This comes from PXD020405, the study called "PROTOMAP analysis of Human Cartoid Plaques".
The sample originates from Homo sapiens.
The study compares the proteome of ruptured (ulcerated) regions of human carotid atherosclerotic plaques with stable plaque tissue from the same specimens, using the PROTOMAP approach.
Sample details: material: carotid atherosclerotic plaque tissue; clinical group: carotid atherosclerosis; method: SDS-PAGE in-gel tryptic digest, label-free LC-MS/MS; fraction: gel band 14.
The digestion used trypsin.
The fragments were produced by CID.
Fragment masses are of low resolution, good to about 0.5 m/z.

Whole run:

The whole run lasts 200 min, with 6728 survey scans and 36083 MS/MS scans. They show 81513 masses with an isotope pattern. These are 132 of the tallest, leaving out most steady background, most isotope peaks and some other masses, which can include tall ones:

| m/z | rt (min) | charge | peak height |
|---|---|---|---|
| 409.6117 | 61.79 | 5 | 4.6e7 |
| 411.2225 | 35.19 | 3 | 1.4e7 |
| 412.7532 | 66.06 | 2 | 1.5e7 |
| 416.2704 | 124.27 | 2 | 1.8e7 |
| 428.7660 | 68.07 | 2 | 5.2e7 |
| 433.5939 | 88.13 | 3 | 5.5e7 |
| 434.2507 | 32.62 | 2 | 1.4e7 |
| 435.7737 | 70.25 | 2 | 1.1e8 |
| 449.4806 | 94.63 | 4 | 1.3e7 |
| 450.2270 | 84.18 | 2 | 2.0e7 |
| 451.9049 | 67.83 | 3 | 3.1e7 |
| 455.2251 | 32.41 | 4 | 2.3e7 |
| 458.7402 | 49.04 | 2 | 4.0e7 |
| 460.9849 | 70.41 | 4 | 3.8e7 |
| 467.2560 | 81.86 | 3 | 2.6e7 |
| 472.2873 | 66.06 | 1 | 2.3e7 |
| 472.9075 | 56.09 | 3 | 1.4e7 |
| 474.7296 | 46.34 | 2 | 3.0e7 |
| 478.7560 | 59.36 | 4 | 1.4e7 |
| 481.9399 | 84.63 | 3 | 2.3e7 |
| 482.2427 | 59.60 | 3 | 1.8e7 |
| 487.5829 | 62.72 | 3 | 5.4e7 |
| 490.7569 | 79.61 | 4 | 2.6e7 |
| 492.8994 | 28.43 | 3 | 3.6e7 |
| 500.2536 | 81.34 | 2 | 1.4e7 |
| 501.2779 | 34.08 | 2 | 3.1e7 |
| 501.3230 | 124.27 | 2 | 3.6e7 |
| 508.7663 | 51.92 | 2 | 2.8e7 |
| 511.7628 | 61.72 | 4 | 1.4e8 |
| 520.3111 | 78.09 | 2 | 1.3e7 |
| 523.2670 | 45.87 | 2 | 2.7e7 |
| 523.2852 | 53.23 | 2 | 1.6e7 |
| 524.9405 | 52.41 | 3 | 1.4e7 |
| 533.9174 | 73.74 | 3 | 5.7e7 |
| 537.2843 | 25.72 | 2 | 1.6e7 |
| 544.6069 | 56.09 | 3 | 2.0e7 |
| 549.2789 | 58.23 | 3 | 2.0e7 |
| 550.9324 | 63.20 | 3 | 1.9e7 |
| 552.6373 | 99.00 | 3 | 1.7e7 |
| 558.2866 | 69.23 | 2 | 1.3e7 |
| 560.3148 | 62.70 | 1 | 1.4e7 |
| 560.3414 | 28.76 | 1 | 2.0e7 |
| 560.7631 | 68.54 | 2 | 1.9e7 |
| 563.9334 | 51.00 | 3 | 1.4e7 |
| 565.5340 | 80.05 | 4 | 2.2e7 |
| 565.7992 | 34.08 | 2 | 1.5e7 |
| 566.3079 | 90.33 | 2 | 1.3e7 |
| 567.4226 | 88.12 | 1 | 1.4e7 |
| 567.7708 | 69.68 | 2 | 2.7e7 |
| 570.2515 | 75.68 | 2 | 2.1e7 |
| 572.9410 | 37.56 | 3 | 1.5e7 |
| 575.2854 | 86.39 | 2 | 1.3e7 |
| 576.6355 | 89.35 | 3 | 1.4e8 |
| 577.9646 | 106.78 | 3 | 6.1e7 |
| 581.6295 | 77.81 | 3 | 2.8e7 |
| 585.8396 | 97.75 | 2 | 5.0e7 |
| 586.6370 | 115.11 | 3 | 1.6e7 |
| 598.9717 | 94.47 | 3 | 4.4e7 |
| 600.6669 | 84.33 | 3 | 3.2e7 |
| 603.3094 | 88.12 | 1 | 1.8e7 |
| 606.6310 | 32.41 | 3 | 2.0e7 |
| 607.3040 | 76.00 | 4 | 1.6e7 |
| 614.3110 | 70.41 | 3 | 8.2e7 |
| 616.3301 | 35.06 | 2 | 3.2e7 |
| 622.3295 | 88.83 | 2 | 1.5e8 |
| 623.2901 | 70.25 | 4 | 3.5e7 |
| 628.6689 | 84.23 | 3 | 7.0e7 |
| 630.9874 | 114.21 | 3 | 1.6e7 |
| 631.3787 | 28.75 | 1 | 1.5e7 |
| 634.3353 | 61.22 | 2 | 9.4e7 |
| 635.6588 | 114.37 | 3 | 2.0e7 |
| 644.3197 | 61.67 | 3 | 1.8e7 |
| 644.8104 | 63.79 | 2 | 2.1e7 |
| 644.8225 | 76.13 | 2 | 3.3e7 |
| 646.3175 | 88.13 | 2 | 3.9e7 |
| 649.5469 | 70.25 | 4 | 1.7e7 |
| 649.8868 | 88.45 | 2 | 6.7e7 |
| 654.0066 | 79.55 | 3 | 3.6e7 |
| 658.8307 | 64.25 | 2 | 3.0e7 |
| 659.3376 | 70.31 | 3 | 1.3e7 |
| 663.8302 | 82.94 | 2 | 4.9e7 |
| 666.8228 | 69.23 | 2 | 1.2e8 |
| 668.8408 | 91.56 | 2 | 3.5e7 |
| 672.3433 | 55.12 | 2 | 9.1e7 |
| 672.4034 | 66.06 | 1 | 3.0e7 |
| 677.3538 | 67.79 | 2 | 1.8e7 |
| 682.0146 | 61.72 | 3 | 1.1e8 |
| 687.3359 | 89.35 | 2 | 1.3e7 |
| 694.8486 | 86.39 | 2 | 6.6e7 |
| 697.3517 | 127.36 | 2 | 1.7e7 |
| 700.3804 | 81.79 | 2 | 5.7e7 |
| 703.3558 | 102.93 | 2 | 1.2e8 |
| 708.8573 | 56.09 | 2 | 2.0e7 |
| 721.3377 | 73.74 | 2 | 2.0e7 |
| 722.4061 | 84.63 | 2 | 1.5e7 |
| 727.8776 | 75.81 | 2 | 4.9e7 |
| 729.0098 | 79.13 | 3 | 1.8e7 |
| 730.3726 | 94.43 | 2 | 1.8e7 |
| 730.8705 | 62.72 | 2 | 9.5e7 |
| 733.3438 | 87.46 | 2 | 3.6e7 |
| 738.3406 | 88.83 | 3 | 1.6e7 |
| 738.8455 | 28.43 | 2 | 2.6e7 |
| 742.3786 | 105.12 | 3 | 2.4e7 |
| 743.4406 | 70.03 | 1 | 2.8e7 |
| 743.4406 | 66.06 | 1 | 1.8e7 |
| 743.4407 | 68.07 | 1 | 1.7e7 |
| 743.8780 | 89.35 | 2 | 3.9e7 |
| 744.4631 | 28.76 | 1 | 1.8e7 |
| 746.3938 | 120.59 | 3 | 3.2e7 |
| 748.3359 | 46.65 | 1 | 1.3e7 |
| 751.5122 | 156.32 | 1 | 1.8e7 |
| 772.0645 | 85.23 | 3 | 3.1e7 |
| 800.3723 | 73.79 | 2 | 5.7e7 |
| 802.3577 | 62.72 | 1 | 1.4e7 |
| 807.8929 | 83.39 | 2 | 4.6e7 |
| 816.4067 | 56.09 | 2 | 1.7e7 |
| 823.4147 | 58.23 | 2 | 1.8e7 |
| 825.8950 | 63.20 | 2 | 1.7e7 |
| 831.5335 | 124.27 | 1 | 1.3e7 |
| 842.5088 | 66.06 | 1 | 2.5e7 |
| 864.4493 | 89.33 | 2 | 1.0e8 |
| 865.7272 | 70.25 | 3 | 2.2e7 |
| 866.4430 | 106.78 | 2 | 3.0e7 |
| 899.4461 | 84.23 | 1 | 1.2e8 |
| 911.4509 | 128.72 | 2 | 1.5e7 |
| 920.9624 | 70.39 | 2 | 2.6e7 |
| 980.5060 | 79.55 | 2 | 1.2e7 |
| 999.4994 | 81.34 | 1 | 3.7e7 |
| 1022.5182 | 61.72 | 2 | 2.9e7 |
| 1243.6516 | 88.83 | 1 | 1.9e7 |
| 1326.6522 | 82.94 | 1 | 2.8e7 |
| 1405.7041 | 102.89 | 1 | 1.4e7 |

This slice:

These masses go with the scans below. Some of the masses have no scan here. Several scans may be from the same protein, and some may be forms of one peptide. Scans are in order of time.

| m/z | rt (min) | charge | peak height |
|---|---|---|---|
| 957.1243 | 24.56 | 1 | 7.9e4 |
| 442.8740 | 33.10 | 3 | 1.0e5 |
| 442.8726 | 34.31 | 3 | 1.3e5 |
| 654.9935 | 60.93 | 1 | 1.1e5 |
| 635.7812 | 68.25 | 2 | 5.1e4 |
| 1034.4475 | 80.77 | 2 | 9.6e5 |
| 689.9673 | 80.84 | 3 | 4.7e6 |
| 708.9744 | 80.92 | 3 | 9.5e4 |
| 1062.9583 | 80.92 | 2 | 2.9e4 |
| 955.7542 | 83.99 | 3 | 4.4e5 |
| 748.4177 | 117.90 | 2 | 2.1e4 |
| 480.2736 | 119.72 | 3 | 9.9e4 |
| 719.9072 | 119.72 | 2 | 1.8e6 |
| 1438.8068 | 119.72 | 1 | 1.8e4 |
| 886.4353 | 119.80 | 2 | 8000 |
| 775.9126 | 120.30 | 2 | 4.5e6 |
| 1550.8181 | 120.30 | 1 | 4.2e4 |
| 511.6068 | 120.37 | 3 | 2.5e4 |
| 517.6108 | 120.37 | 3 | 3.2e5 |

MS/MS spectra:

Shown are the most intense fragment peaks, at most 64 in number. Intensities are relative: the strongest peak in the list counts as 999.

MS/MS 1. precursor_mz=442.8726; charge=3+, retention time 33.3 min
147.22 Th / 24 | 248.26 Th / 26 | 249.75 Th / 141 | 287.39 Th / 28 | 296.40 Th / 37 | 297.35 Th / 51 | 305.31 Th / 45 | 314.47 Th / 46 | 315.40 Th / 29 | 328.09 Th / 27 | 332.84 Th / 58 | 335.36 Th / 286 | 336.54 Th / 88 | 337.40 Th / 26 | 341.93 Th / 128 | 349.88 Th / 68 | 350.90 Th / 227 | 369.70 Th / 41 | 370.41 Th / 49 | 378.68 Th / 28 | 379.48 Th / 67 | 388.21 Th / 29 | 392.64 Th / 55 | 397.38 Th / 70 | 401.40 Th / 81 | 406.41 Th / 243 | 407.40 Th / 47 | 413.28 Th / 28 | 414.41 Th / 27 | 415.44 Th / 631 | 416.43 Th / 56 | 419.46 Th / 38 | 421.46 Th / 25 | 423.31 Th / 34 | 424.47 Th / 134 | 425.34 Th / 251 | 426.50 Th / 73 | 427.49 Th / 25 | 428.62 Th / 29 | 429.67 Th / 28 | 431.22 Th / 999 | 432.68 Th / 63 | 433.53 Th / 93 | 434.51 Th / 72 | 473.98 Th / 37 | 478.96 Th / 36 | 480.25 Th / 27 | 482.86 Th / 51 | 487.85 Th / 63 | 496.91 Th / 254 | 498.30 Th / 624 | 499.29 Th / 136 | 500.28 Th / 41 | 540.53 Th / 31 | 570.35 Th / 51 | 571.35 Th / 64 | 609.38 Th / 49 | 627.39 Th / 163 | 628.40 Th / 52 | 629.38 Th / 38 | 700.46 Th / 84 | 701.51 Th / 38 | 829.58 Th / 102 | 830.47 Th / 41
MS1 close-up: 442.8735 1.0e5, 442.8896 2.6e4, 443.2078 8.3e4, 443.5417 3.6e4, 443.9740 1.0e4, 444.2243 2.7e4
Sequence: QQAK[+42.0106]MAEYC[+57.0215]R
Certainty: 0.40
Could also be: none found
Peak annotations: y6 2+ or b7 2+ (415.44) | y3 or b4 (498.30) | y2 (335.36) | b8 2+ (496.91) | b7-H2O 2+ or y6-H2O 2+ (406.41) | b6 2+ (350.90) | y4 (627.39) | b4 2+ or y3 2+ (249.75) | b6-H2O 2+ (341.93) | b7 or y6 (829.58) | b6 (700.46) | y5 2+ (349.88) | y4 isotope (628.40) | y4-H2O (609.38) | b6 isotope (701.51)

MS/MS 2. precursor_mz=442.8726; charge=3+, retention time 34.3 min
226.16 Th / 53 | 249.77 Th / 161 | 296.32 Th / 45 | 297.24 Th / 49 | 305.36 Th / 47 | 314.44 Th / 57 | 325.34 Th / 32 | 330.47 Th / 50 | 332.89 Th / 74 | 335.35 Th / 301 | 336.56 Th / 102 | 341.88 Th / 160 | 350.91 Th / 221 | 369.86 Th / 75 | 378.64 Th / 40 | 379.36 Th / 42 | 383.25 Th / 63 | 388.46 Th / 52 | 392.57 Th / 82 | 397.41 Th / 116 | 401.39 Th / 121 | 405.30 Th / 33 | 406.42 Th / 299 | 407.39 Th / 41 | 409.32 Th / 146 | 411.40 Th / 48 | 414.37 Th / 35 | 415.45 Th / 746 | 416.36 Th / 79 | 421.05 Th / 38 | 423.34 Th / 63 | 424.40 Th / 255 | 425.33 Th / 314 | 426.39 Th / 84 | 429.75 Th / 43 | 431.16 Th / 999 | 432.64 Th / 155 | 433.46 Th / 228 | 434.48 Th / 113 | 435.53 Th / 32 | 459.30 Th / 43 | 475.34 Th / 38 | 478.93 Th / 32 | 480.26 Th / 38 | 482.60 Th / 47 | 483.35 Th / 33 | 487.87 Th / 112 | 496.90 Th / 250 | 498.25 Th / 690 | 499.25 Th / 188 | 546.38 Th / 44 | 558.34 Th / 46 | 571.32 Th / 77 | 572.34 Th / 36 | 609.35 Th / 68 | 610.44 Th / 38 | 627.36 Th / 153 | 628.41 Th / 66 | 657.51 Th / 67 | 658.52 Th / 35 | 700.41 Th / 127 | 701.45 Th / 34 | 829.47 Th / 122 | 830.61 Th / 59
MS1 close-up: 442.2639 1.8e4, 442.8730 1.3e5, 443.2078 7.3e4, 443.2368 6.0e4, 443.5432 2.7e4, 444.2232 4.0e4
Sequence: none found

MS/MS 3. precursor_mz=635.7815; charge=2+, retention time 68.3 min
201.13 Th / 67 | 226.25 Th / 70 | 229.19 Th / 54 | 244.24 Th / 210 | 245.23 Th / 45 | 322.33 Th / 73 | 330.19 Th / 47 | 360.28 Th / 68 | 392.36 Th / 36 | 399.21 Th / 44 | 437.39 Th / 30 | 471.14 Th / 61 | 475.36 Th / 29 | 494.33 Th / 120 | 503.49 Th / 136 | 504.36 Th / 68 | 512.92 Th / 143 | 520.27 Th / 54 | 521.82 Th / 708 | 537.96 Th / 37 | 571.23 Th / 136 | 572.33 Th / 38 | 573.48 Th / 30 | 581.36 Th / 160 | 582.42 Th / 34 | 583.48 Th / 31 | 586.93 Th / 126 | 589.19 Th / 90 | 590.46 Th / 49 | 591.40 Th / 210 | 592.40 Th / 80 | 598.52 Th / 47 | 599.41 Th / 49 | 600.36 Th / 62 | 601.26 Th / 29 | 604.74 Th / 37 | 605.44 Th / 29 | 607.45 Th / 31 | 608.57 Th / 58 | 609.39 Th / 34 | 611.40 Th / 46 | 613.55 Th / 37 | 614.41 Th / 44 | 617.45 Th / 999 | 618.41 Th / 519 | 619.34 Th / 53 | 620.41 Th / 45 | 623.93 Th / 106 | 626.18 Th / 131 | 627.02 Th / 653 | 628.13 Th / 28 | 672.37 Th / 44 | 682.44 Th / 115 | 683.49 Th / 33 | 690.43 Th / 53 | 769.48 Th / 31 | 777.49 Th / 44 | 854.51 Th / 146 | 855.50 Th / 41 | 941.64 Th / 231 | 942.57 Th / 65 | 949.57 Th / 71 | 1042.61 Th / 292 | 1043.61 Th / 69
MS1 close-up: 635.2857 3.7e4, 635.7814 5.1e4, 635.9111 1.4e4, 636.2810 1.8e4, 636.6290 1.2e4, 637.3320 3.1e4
Sequence: DITSD[+57.0215]TSGDFR
Certainty: 0.90
Could also be: none found
Peak annotations: y9 2+ (521.82) | parent-H2O 2+ (627.02) | y9 (1042.61) | y8 (941.64) | y5 (581.36) | y7 (854.51) | y9-H2O 2+ (512.92) | b5-H2O (571.23) | y4 (494.33) | y6 (682.44) | y2 (322.33) | b9 (949.57) | y9 isotope (1043.61) | y8 isotope (942.57) | b2 (229.19) | b6 (690.43) | b7 (777.49) | b6-H2O (672.37) | y7 isotope (855.50) | b5-H2O isotope (572.33) | y5 isotope (582.42) | y6 isotope (683.49) | y3 (437.39)

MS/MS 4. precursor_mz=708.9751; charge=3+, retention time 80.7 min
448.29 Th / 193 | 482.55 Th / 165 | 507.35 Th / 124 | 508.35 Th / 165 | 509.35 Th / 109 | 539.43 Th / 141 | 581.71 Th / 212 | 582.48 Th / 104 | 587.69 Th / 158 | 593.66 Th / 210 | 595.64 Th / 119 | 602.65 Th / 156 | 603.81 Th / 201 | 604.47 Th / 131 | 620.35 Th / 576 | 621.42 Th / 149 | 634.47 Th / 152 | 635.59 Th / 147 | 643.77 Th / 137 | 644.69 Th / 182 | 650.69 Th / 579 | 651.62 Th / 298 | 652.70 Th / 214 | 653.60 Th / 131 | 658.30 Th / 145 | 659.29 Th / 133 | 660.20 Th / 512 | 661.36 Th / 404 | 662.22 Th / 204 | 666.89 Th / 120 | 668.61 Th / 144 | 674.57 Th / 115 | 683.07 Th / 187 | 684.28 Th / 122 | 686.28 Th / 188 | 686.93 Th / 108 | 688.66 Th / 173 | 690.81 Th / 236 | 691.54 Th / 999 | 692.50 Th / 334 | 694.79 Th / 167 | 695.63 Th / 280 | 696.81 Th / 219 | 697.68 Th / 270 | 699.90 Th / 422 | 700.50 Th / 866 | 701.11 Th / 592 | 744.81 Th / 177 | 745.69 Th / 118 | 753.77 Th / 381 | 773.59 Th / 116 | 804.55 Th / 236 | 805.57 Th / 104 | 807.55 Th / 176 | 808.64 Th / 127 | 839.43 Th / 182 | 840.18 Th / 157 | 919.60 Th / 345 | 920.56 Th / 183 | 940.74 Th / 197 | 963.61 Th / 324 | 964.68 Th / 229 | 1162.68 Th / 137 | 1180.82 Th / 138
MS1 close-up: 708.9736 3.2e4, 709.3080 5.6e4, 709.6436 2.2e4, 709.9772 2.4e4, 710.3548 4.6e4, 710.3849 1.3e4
Sequence: GDRSEDFGVNEDLAD[+57.0215]SDAR
Certainty: 0.85
Could also be: none found
Peak annotations: y6 (691.54) | y5 (620.35) | y12 2+ (660.20) | b14 2+ (753.77) | y8 (919.60) | y6 isotope (692.50) | b9 (963.61) | y7 (804.55) | b9 isotope (964.68) | b11 2+ (603.81) | b17 2+ (940.74) | y4 (448.29) | y8 isotope (920.56) | b15 2+ (839.43) | b7 (807.55) | b9 2+ (482.55) | y5 isotope (621.42) | b10 2+ (539.43) | y10 (1162.68) | y7 isotope (805.57)

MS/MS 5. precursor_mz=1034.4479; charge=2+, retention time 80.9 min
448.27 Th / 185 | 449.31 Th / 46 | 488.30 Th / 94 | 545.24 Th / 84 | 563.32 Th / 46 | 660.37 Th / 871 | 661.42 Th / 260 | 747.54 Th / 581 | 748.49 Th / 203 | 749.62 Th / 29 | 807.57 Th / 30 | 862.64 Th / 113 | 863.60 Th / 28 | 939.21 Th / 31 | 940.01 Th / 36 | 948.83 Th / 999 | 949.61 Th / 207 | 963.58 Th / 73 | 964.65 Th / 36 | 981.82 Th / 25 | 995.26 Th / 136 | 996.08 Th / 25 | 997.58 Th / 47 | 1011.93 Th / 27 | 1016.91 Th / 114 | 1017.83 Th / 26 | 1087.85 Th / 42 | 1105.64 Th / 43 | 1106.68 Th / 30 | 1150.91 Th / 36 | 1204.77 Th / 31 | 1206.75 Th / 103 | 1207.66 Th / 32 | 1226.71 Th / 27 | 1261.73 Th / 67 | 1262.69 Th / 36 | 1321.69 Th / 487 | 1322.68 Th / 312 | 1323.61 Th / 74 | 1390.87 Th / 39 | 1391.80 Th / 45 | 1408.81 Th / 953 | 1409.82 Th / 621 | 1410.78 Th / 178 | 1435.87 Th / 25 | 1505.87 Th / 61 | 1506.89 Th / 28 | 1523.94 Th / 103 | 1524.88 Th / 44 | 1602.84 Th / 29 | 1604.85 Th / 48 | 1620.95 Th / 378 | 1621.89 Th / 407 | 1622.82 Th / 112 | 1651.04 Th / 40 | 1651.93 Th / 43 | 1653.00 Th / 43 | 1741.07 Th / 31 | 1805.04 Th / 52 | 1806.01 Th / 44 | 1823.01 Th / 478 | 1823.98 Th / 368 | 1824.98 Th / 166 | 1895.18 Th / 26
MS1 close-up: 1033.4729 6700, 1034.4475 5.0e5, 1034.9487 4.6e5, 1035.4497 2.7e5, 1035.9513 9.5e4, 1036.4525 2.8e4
Against scan 4, the neutral mass is about 57.02 Da lighter. Recurring here: scan 4's b7, b9 and y4. Moved by the same mass: scan 4's y5 to 563.32, y7 to 747.54, y8 to 862.64, y10 to 1105.64.
Sequence: GDRSEDFGVNEDLADSDAR
Certainty: 0.99
Could also be: none found
Peak annotations: y17 2+ (948.83) | y13 (1408.81) | b6 (660.37) | y13 isotope (1409.82) | y7 (747.54) | b12 (1321.69) | b17 (1823.01) | b15 isotope (1621.89) | b15 (1620.95) | b17 isotope (1823.98) | b12 isotope (1322.68) | b6 isotope (661.42) | y7 isotope (748.49) | y4 (448.27) | y8 (862.64) | b11 (1206.75) | y14 (1523.94) | b5 (545.24) | b9 (963.58) | y12 (1261.73) | b17-H2O (1805.04) | y4 isotope (449.31) | y5 (563.32) | y13-NH3 (1391.80) | y14 isotope (1524.88) | y10 (1105.64) | y13-H2O (1390.87) | b9 isotope (964.65) | y12 isotope (1262.69) | b11 isotope (1207.66) | y11 (1204.77) | b7 (807.57) | y10 isotope (1106.68) | b15-H2O (1602.84) | y8 isotope (863.60)

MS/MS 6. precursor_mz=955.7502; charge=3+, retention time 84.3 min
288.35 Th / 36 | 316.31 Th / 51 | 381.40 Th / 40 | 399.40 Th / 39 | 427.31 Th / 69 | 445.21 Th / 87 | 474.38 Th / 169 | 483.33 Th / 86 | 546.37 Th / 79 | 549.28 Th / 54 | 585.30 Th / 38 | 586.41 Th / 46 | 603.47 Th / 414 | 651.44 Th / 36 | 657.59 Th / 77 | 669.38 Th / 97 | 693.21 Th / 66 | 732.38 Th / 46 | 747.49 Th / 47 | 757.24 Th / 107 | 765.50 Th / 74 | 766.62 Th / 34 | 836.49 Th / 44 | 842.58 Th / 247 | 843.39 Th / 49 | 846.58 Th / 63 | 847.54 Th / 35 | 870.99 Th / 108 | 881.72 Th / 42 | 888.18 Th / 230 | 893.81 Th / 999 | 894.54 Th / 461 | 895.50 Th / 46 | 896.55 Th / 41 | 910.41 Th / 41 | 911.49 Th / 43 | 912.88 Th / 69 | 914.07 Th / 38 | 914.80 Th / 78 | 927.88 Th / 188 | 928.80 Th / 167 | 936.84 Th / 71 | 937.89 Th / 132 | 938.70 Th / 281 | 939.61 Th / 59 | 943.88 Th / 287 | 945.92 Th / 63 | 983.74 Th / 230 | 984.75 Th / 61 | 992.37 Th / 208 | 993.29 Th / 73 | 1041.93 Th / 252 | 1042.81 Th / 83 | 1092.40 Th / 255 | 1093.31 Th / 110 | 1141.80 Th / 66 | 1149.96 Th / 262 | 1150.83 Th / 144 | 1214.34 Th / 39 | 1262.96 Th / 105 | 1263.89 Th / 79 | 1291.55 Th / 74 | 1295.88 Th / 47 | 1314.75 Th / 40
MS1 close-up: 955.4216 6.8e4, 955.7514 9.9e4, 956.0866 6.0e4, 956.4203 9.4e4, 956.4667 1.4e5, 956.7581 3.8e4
Sequence: EGPGPEDTVQDNLGAAGAEEEQ[+0.9840]EEHQK
Certainty: 0.45
Could also be: EGPGPEDTVQDNLGAAGAEEEQEEHQ[+0.9840]K [0.35]
Positional isomers that this scan does not fully resolve.
Peak annotations (best match): y25 3+ (893.81) | y21 2+ (1149.96) | y20 2+ (1092.40) | y19 2+ (1041.93) | y23 3+ (842.58) | y18 2+ or b10-H2O (992.37) | y16 2+ (870.99) | y14 2+ (757.24) | y23 2+ (1262.96) | y24 2+ (1291.55) | b6-H2O (549.28) | y7-H2O (910.41)

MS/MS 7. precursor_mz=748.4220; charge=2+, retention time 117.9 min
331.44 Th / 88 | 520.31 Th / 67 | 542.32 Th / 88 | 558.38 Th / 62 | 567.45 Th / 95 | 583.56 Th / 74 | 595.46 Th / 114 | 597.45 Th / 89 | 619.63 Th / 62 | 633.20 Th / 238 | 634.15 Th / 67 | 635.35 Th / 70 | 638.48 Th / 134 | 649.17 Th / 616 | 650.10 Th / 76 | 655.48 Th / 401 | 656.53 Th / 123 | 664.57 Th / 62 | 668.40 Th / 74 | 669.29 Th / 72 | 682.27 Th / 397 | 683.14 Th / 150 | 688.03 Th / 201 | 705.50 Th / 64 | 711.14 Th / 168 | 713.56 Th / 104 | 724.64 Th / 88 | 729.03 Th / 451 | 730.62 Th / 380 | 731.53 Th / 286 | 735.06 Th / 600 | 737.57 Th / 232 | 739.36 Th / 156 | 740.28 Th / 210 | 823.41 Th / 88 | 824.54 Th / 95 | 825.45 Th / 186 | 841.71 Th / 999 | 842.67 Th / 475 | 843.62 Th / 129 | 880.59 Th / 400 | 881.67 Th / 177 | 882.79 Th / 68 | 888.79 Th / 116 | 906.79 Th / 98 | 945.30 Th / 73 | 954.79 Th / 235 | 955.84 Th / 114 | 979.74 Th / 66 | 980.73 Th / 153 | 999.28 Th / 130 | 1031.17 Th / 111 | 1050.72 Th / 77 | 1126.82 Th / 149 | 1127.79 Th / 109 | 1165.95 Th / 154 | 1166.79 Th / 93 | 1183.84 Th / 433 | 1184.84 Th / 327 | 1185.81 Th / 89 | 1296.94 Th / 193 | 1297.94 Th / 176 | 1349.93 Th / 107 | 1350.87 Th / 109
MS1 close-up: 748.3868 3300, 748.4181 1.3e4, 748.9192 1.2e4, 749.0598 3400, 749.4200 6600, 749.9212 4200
Sequence: AQLGD[+57.0215]LPWQVAIK
Certainty: 0.90
Could also be: none found
Peak annotations: y7 (841.71) | y11 2+ (649.17) | y7 isotope (842.67) | y10 (1183.84) | b6 (655.48) | y10 isotope (1184.84) | y8 (954.79) | y11 (1296.94) | y11 isotope (1297.94) | y9 (1126.82) | b6-NH3 (638.48) | b6 isotope (656.53) | y8 isotope (955.84) | b12 isotope (1350.87) | y9 isotope (1127.79) | b12 (1349.93) | b5 (542.32) | y3 (331.44)

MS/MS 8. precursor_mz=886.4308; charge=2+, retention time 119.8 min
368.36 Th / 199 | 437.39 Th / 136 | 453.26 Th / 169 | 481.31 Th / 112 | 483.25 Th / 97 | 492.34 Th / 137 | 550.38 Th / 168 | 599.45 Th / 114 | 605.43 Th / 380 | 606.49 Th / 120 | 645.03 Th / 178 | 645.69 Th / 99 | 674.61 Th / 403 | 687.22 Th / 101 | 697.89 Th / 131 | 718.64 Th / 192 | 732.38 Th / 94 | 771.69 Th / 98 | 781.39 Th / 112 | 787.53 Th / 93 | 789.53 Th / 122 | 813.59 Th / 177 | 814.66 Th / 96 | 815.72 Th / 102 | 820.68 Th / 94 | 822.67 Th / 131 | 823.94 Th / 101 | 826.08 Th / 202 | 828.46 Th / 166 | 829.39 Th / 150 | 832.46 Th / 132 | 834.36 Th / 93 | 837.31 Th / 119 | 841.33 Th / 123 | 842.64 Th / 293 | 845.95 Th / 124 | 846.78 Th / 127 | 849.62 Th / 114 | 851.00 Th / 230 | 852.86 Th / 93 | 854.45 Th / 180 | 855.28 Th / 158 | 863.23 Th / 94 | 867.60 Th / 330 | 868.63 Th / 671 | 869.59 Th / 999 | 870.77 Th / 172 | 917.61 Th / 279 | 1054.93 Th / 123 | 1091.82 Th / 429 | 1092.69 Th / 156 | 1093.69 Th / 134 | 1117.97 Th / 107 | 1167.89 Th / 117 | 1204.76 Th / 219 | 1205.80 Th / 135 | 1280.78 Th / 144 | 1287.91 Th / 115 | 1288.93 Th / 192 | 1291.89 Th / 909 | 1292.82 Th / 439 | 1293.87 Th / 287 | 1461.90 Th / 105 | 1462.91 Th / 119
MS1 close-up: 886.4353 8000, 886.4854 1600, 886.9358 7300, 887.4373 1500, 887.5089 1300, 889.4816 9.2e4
Sequence: M[+15.9949]YGISLC[+71.0371]QAILDETK
Certainty: 0.90
Could also be: none found
Peak annotations: y11 (1291.89) | y11 isotope (1292.82) | y9 (1091.82) | y5 (605.43) | y8 (917.61) | y10 (1204.76) | b3 (368.36) | y6 (718.64) | a4 (453.26) | b5-H2O (550.38) | y9 isotope (1092.69) | b11 (1280.78) | y4 (492.34) | y10 isotope (1205.80) | y7 (789.53) | y5 isotope (606.49) | y13 isotope (1462.91) | b10 (1167.89) | b4 (481.31) | y13 (1461.90)

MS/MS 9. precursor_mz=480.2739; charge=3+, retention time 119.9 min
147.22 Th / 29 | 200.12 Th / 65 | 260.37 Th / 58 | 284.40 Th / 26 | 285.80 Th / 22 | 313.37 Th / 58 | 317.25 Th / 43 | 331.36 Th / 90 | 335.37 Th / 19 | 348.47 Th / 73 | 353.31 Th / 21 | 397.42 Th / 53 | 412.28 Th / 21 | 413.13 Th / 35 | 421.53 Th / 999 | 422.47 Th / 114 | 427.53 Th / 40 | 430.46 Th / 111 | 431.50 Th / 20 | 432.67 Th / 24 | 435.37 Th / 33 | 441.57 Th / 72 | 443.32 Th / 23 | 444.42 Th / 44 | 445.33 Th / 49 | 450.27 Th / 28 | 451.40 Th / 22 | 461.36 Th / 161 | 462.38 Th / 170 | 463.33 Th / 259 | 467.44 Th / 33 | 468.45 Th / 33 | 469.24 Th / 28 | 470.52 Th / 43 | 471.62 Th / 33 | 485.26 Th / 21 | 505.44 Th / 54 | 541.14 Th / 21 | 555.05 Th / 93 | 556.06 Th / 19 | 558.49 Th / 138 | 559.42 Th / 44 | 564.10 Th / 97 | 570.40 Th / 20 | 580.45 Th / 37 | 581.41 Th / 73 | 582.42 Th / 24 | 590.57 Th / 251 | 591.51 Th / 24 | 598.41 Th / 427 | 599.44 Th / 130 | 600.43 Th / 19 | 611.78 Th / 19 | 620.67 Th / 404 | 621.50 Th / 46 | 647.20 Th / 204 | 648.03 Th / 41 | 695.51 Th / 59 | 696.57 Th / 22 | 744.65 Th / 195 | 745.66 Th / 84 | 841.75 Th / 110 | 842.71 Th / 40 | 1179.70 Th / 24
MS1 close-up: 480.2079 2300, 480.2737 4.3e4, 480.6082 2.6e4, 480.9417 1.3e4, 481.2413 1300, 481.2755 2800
Relative to scan 7, this peptide measures about 57.03 Da lighter. Shared peaks include scan 7's y3 and y7. Moved by the same mass, divided by the ion's charge: scan 7's b5 to 485.26, b6 to 598.41, y11 2+ to 620.67.
Sequence: AQLGDLPWQVAIK
Certainty: 0.99
Could also be: none found
Peak annotations: y7 2+ (421.53) | b6 (598.41) | y11 2+ (620.67) | b11 2+ (590.57) | b12 2+ (647.20) | y6 (744.65) | y5 (558.49) | b6 isotope (599.44) | y4 (430.46) | y7 (841.75) | y10 2+ (564.10) | b10 2+ or y10-H2O 2+ (555.05) | y3 (331.36) | y6 isotope (745.66) | b7 2+ (348.47) | b2 (200.12) | b7 (695.51) | y2 (260.37) | b9 2+ (505.44) | y5 isotope (559.42) | y7 isotope (842.71) | b6-H2O (580.45) | b5-H2O (467.44) | y1 (147.22) | b11 (1179.70) | b7 isotope (696.57) | b5 (485.26) | b4-NH3 (353.31) | y4 isotope (431.50)

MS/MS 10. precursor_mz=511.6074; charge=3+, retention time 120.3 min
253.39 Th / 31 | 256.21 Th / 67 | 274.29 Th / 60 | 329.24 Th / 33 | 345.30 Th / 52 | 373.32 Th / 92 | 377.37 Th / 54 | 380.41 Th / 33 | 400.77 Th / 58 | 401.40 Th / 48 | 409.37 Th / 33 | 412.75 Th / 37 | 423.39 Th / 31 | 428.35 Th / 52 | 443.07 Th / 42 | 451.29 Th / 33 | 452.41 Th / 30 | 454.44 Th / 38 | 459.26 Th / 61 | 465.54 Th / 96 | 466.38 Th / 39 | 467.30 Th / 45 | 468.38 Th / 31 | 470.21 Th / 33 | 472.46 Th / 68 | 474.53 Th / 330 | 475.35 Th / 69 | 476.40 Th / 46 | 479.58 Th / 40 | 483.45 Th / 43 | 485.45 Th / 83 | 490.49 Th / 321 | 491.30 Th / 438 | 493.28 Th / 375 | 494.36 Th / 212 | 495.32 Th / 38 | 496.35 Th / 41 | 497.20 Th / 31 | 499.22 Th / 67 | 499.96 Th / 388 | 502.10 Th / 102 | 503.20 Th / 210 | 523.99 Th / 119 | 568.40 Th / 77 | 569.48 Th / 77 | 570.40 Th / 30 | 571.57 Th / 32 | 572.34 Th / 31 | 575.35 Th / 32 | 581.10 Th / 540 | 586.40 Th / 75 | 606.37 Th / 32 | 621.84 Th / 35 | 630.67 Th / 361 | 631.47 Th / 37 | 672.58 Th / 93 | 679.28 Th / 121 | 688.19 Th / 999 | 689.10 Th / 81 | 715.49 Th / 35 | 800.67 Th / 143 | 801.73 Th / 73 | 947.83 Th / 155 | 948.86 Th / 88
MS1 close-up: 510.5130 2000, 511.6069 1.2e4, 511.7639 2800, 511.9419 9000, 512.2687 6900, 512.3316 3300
Sequence: no reliable match

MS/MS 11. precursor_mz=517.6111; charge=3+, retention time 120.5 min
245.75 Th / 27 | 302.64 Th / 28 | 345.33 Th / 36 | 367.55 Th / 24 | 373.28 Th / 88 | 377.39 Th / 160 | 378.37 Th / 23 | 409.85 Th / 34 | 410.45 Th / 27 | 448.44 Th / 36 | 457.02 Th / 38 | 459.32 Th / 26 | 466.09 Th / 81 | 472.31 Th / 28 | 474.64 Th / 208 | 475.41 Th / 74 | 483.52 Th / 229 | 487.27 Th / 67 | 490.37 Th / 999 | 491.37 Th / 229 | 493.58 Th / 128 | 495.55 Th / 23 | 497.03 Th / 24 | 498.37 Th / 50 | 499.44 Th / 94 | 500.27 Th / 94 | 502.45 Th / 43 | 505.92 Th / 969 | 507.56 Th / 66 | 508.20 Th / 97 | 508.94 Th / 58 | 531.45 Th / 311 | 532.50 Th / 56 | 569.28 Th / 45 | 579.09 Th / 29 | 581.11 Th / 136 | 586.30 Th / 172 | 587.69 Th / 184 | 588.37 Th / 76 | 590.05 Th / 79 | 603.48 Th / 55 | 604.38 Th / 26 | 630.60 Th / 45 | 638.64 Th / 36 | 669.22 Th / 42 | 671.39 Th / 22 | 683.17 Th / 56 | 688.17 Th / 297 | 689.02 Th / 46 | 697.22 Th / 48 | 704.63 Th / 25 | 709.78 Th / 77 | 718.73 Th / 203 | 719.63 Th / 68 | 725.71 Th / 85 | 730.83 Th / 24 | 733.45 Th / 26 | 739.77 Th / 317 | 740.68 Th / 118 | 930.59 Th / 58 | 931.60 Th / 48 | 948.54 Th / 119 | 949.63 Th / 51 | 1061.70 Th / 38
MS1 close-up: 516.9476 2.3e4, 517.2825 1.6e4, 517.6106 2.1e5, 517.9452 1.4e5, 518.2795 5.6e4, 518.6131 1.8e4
Sequence: GTDVNVFNTILTTR
Certainty: 0.99
Could also be: none found
Peak annotations: y4 (490.37) | b10 2+ (531.45) | y12-H2O 2+ (688.17) | y8 2+ (483.52) | y4 isotope (491.37) | b9 2+ or y8-H2O 2+ (474.64) | b11 2+ (587.69) | b6 (586.30) | y3 (377.39) | y10-H2O 2+ (581.11) | b9 (948.54) | b4 (373.28) | b9-H2O 2+ (466.09) | y10 2+ (590.05) | b5 (487.27) | y5 (603.48) | b9 isotope (949.63) | b10 (1061.70) | y7 2+ (409.85) | y4 2+ (245.75) | a5 (459.32) | b7 (733.45) | y5 isotope (604.38) | y6 (704.63) | y3 isotope (378.37)

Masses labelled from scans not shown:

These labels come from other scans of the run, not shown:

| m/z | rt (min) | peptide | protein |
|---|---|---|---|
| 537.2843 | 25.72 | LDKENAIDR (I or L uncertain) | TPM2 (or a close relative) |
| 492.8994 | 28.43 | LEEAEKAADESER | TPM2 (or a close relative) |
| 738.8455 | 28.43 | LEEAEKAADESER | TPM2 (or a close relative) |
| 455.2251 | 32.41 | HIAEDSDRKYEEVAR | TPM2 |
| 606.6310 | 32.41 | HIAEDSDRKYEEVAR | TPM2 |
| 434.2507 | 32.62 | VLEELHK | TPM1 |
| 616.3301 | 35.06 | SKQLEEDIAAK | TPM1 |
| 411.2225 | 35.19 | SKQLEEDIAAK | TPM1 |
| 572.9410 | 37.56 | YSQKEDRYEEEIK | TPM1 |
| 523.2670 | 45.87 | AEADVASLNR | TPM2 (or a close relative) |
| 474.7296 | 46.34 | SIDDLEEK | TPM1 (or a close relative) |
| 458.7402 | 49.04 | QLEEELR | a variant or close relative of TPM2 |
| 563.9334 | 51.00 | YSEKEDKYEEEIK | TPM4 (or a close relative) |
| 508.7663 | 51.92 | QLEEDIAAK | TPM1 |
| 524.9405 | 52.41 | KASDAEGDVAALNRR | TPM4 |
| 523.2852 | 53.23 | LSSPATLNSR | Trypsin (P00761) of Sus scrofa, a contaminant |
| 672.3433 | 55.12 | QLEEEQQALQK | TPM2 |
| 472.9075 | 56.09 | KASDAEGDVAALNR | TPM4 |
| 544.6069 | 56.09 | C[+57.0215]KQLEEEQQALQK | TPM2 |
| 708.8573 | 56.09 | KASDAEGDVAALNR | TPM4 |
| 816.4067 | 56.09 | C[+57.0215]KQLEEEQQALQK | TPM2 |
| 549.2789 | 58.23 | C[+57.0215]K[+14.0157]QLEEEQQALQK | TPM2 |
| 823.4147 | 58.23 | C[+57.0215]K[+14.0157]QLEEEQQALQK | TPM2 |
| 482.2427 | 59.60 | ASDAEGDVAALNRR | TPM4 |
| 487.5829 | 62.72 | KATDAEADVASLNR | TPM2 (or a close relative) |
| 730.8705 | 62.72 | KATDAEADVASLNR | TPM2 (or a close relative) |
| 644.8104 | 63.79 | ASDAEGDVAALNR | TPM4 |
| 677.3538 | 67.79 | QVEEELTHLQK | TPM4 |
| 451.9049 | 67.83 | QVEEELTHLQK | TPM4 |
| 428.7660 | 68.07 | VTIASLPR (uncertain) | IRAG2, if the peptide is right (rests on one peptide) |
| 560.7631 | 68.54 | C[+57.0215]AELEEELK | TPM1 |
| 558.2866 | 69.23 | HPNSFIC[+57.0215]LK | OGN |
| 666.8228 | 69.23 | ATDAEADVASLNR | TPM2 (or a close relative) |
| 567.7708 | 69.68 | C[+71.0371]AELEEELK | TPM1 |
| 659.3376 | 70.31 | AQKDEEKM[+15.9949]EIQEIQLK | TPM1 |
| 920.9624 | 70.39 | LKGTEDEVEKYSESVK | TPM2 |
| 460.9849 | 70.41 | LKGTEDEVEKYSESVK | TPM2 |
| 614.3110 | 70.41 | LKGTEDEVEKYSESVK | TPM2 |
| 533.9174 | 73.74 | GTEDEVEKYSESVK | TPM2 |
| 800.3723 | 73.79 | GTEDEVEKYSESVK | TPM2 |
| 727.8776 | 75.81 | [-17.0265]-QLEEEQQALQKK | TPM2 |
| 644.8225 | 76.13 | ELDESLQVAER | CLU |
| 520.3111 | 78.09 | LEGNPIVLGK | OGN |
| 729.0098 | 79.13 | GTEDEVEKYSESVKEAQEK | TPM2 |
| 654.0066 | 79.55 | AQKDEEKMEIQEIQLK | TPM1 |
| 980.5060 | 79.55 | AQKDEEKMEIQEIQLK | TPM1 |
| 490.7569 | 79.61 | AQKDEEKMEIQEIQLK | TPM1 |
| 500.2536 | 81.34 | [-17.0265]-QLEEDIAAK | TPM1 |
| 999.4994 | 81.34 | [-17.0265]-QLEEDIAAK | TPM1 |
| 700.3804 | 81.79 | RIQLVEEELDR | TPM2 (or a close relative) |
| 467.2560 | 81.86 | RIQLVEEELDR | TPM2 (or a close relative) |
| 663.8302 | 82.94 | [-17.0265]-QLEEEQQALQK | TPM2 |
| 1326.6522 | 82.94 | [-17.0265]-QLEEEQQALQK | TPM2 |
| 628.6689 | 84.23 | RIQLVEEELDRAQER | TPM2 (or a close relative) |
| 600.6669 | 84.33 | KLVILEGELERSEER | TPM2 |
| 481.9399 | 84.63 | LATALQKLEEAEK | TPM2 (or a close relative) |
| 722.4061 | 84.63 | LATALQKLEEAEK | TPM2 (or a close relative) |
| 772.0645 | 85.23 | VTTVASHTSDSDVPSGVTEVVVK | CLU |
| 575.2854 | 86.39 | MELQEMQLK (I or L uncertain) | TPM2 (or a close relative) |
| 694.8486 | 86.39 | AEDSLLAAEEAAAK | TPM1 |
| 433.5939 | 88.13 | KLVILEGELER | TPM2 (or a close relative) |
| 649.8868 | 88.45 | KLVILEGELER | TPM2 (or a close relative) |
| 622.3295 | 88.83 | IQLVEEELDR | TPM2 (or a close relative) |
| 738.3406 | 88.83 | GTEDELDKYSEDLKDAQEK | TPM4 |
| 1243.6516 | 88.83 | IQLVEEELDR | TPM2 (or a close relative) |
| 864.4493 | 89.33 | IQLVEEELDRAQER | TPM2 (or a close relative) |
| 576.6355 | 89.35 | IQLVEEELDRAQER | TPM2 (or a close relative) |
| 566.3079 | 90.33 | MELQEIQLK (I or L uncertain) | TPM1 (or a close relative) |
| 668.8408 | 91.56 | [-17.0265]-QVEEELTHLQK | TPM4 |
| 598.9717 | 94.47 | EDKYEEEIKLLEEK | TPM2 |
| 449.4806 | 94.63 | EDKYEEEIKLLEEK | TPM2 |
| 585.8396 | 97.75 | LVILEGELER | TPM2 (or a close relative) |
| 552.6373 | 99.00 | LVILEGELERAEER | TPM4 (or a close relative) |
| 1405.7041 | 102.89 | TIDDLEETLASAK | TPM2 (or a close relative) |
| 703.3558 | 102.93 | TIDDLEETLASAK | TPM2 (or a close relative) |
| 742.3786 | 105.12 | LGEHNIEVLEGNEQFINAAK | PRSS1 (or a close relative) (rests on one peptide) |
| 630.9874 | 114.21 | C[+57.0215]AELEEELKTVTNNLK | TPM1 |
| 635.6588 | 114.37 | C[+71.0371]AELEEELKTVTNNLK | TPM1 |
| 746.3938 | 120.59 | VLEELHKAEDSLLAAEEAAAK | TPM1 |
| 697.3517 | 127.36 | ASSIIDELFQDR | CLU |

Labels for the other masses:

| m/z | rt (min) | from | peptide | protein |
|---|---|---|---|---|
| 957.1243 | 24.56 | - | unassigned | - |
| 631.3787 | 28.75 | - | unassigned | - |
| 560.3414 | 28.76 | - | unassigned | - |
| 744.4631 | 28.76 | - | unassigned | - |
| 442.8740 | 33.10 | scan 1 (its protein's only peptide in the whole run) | QQAK[+42.0106]MAEYC[+57.0215]R (only a guess) | PLCB3 (or a close relative), if the peptide is right (rests on one peptide) |
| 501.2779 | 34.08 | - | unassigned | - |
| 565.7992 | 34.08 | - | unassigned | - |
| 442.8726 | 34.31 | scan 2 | unassigned | - |
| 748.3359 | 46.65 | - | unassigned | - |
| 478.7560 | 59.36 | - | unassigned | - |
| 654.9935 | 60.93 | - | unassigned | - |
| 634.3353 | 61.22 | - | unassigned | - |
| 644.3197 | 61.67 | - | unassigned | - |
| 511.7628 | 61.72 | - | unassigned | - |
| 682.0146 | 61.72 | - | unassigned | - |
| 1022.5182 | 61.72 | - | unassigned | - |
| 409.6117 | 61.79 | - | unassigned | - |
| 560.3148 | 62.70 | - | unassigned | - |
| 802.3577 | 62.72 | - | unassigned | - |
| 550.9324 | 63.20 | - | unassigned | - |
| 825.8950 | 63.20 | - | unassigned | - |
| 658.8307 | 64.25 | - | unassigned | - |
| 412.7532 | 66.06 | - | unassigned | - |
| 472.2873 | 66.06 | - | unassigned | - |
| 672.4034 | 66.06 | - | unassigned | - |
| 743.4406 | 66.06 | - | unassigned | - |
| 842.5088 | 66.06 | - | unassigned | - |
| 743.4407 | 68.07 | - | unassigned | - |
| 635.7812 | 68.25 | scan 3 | DITSD[+57.0215]TSGDFR | ANXA1 |
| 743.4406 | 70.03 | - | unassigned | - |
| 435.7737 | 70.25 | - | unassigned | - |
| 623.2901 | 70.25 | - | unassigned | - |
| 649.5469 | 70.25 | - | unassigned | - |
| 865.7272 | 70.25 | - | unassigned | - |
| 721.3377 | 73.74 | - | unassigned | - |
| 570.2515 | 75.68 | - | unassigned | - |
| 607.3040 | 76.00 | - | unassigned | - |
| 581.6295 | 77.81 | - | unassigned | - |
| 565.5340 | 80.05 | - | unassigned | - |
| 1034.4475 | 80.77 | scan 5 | GDRSEDFGVNEDLADSDAR | ANXA1 |
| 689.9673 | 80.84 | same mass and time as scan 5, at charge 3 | GDRSEDFGVNEDLADSDAR | ANXA1 |
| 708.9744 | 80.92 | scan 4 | GDRSEDFGVNEDLAD[+57.0215]SDAR | ANXA1 |
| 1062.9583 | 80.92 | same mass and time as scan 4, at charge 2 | GDRSEDFGVNEDLAD[+57.0215]SDAR | ANXA1 |
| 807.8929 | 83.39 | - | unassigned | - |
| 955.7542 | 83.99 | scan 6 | EGPGPEDTVQDNLGAAGAEEEQ[+0.9840]EEHQK (site uncertain) | LSP1 |
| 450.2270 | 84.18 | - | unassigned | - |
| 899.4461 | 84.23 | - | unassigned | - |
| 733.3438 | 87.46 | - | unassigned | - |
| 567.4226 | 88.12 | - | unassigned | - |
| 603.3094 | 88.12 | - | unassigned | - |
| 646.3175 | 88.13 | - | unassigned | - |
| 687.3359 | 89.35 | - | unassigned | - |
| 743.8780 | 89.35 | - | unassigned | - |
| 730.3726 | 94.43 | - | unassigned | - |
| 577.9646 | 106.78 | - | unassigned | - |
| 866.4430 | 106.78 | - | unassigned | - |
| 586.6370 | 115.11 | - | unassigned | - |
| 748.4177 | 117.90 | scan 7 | AQLGD[+57.0215]LPWQVAIK | CFI |
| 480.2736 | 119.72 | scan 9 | AQLGDLPWQVAIK | CFI |
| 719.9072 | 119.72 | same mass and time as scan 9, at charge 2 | AQLGDLPWQVAIK | CFI |
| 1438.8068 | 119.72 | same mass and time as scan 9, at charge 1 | AQLGDLPWQVAIK | CFI |
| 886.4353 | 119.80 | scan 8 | M[+15.9949]YGISLC[+71.0371]QAILDETK | ANXA1 |
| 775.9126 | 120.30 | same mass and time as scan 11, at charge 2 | GTDVNVFNTILTTR | ANXA1 |
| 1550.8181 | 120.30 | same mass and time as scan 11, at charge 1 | GTDVNVFNTILTTR | ANXA1 |
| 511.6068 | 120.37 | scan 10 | unassigned | - |
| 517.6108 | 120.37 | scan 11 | GTDVNVFNTILTTR | ANXA1 |
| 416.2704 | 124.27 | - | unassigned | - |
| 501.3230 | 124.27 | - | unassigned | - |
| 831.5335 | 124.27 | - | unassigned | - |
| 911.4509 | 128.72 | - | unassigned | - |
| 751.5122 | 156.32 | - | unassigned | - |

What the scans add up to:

- Scans 3, 4, 5, 8 and 11: 4 peptides of Annexin A1 (ANXA1, P04083). These scans cover residues 167-177, 186-204, 215-228 and 318-332 of its 346 residues.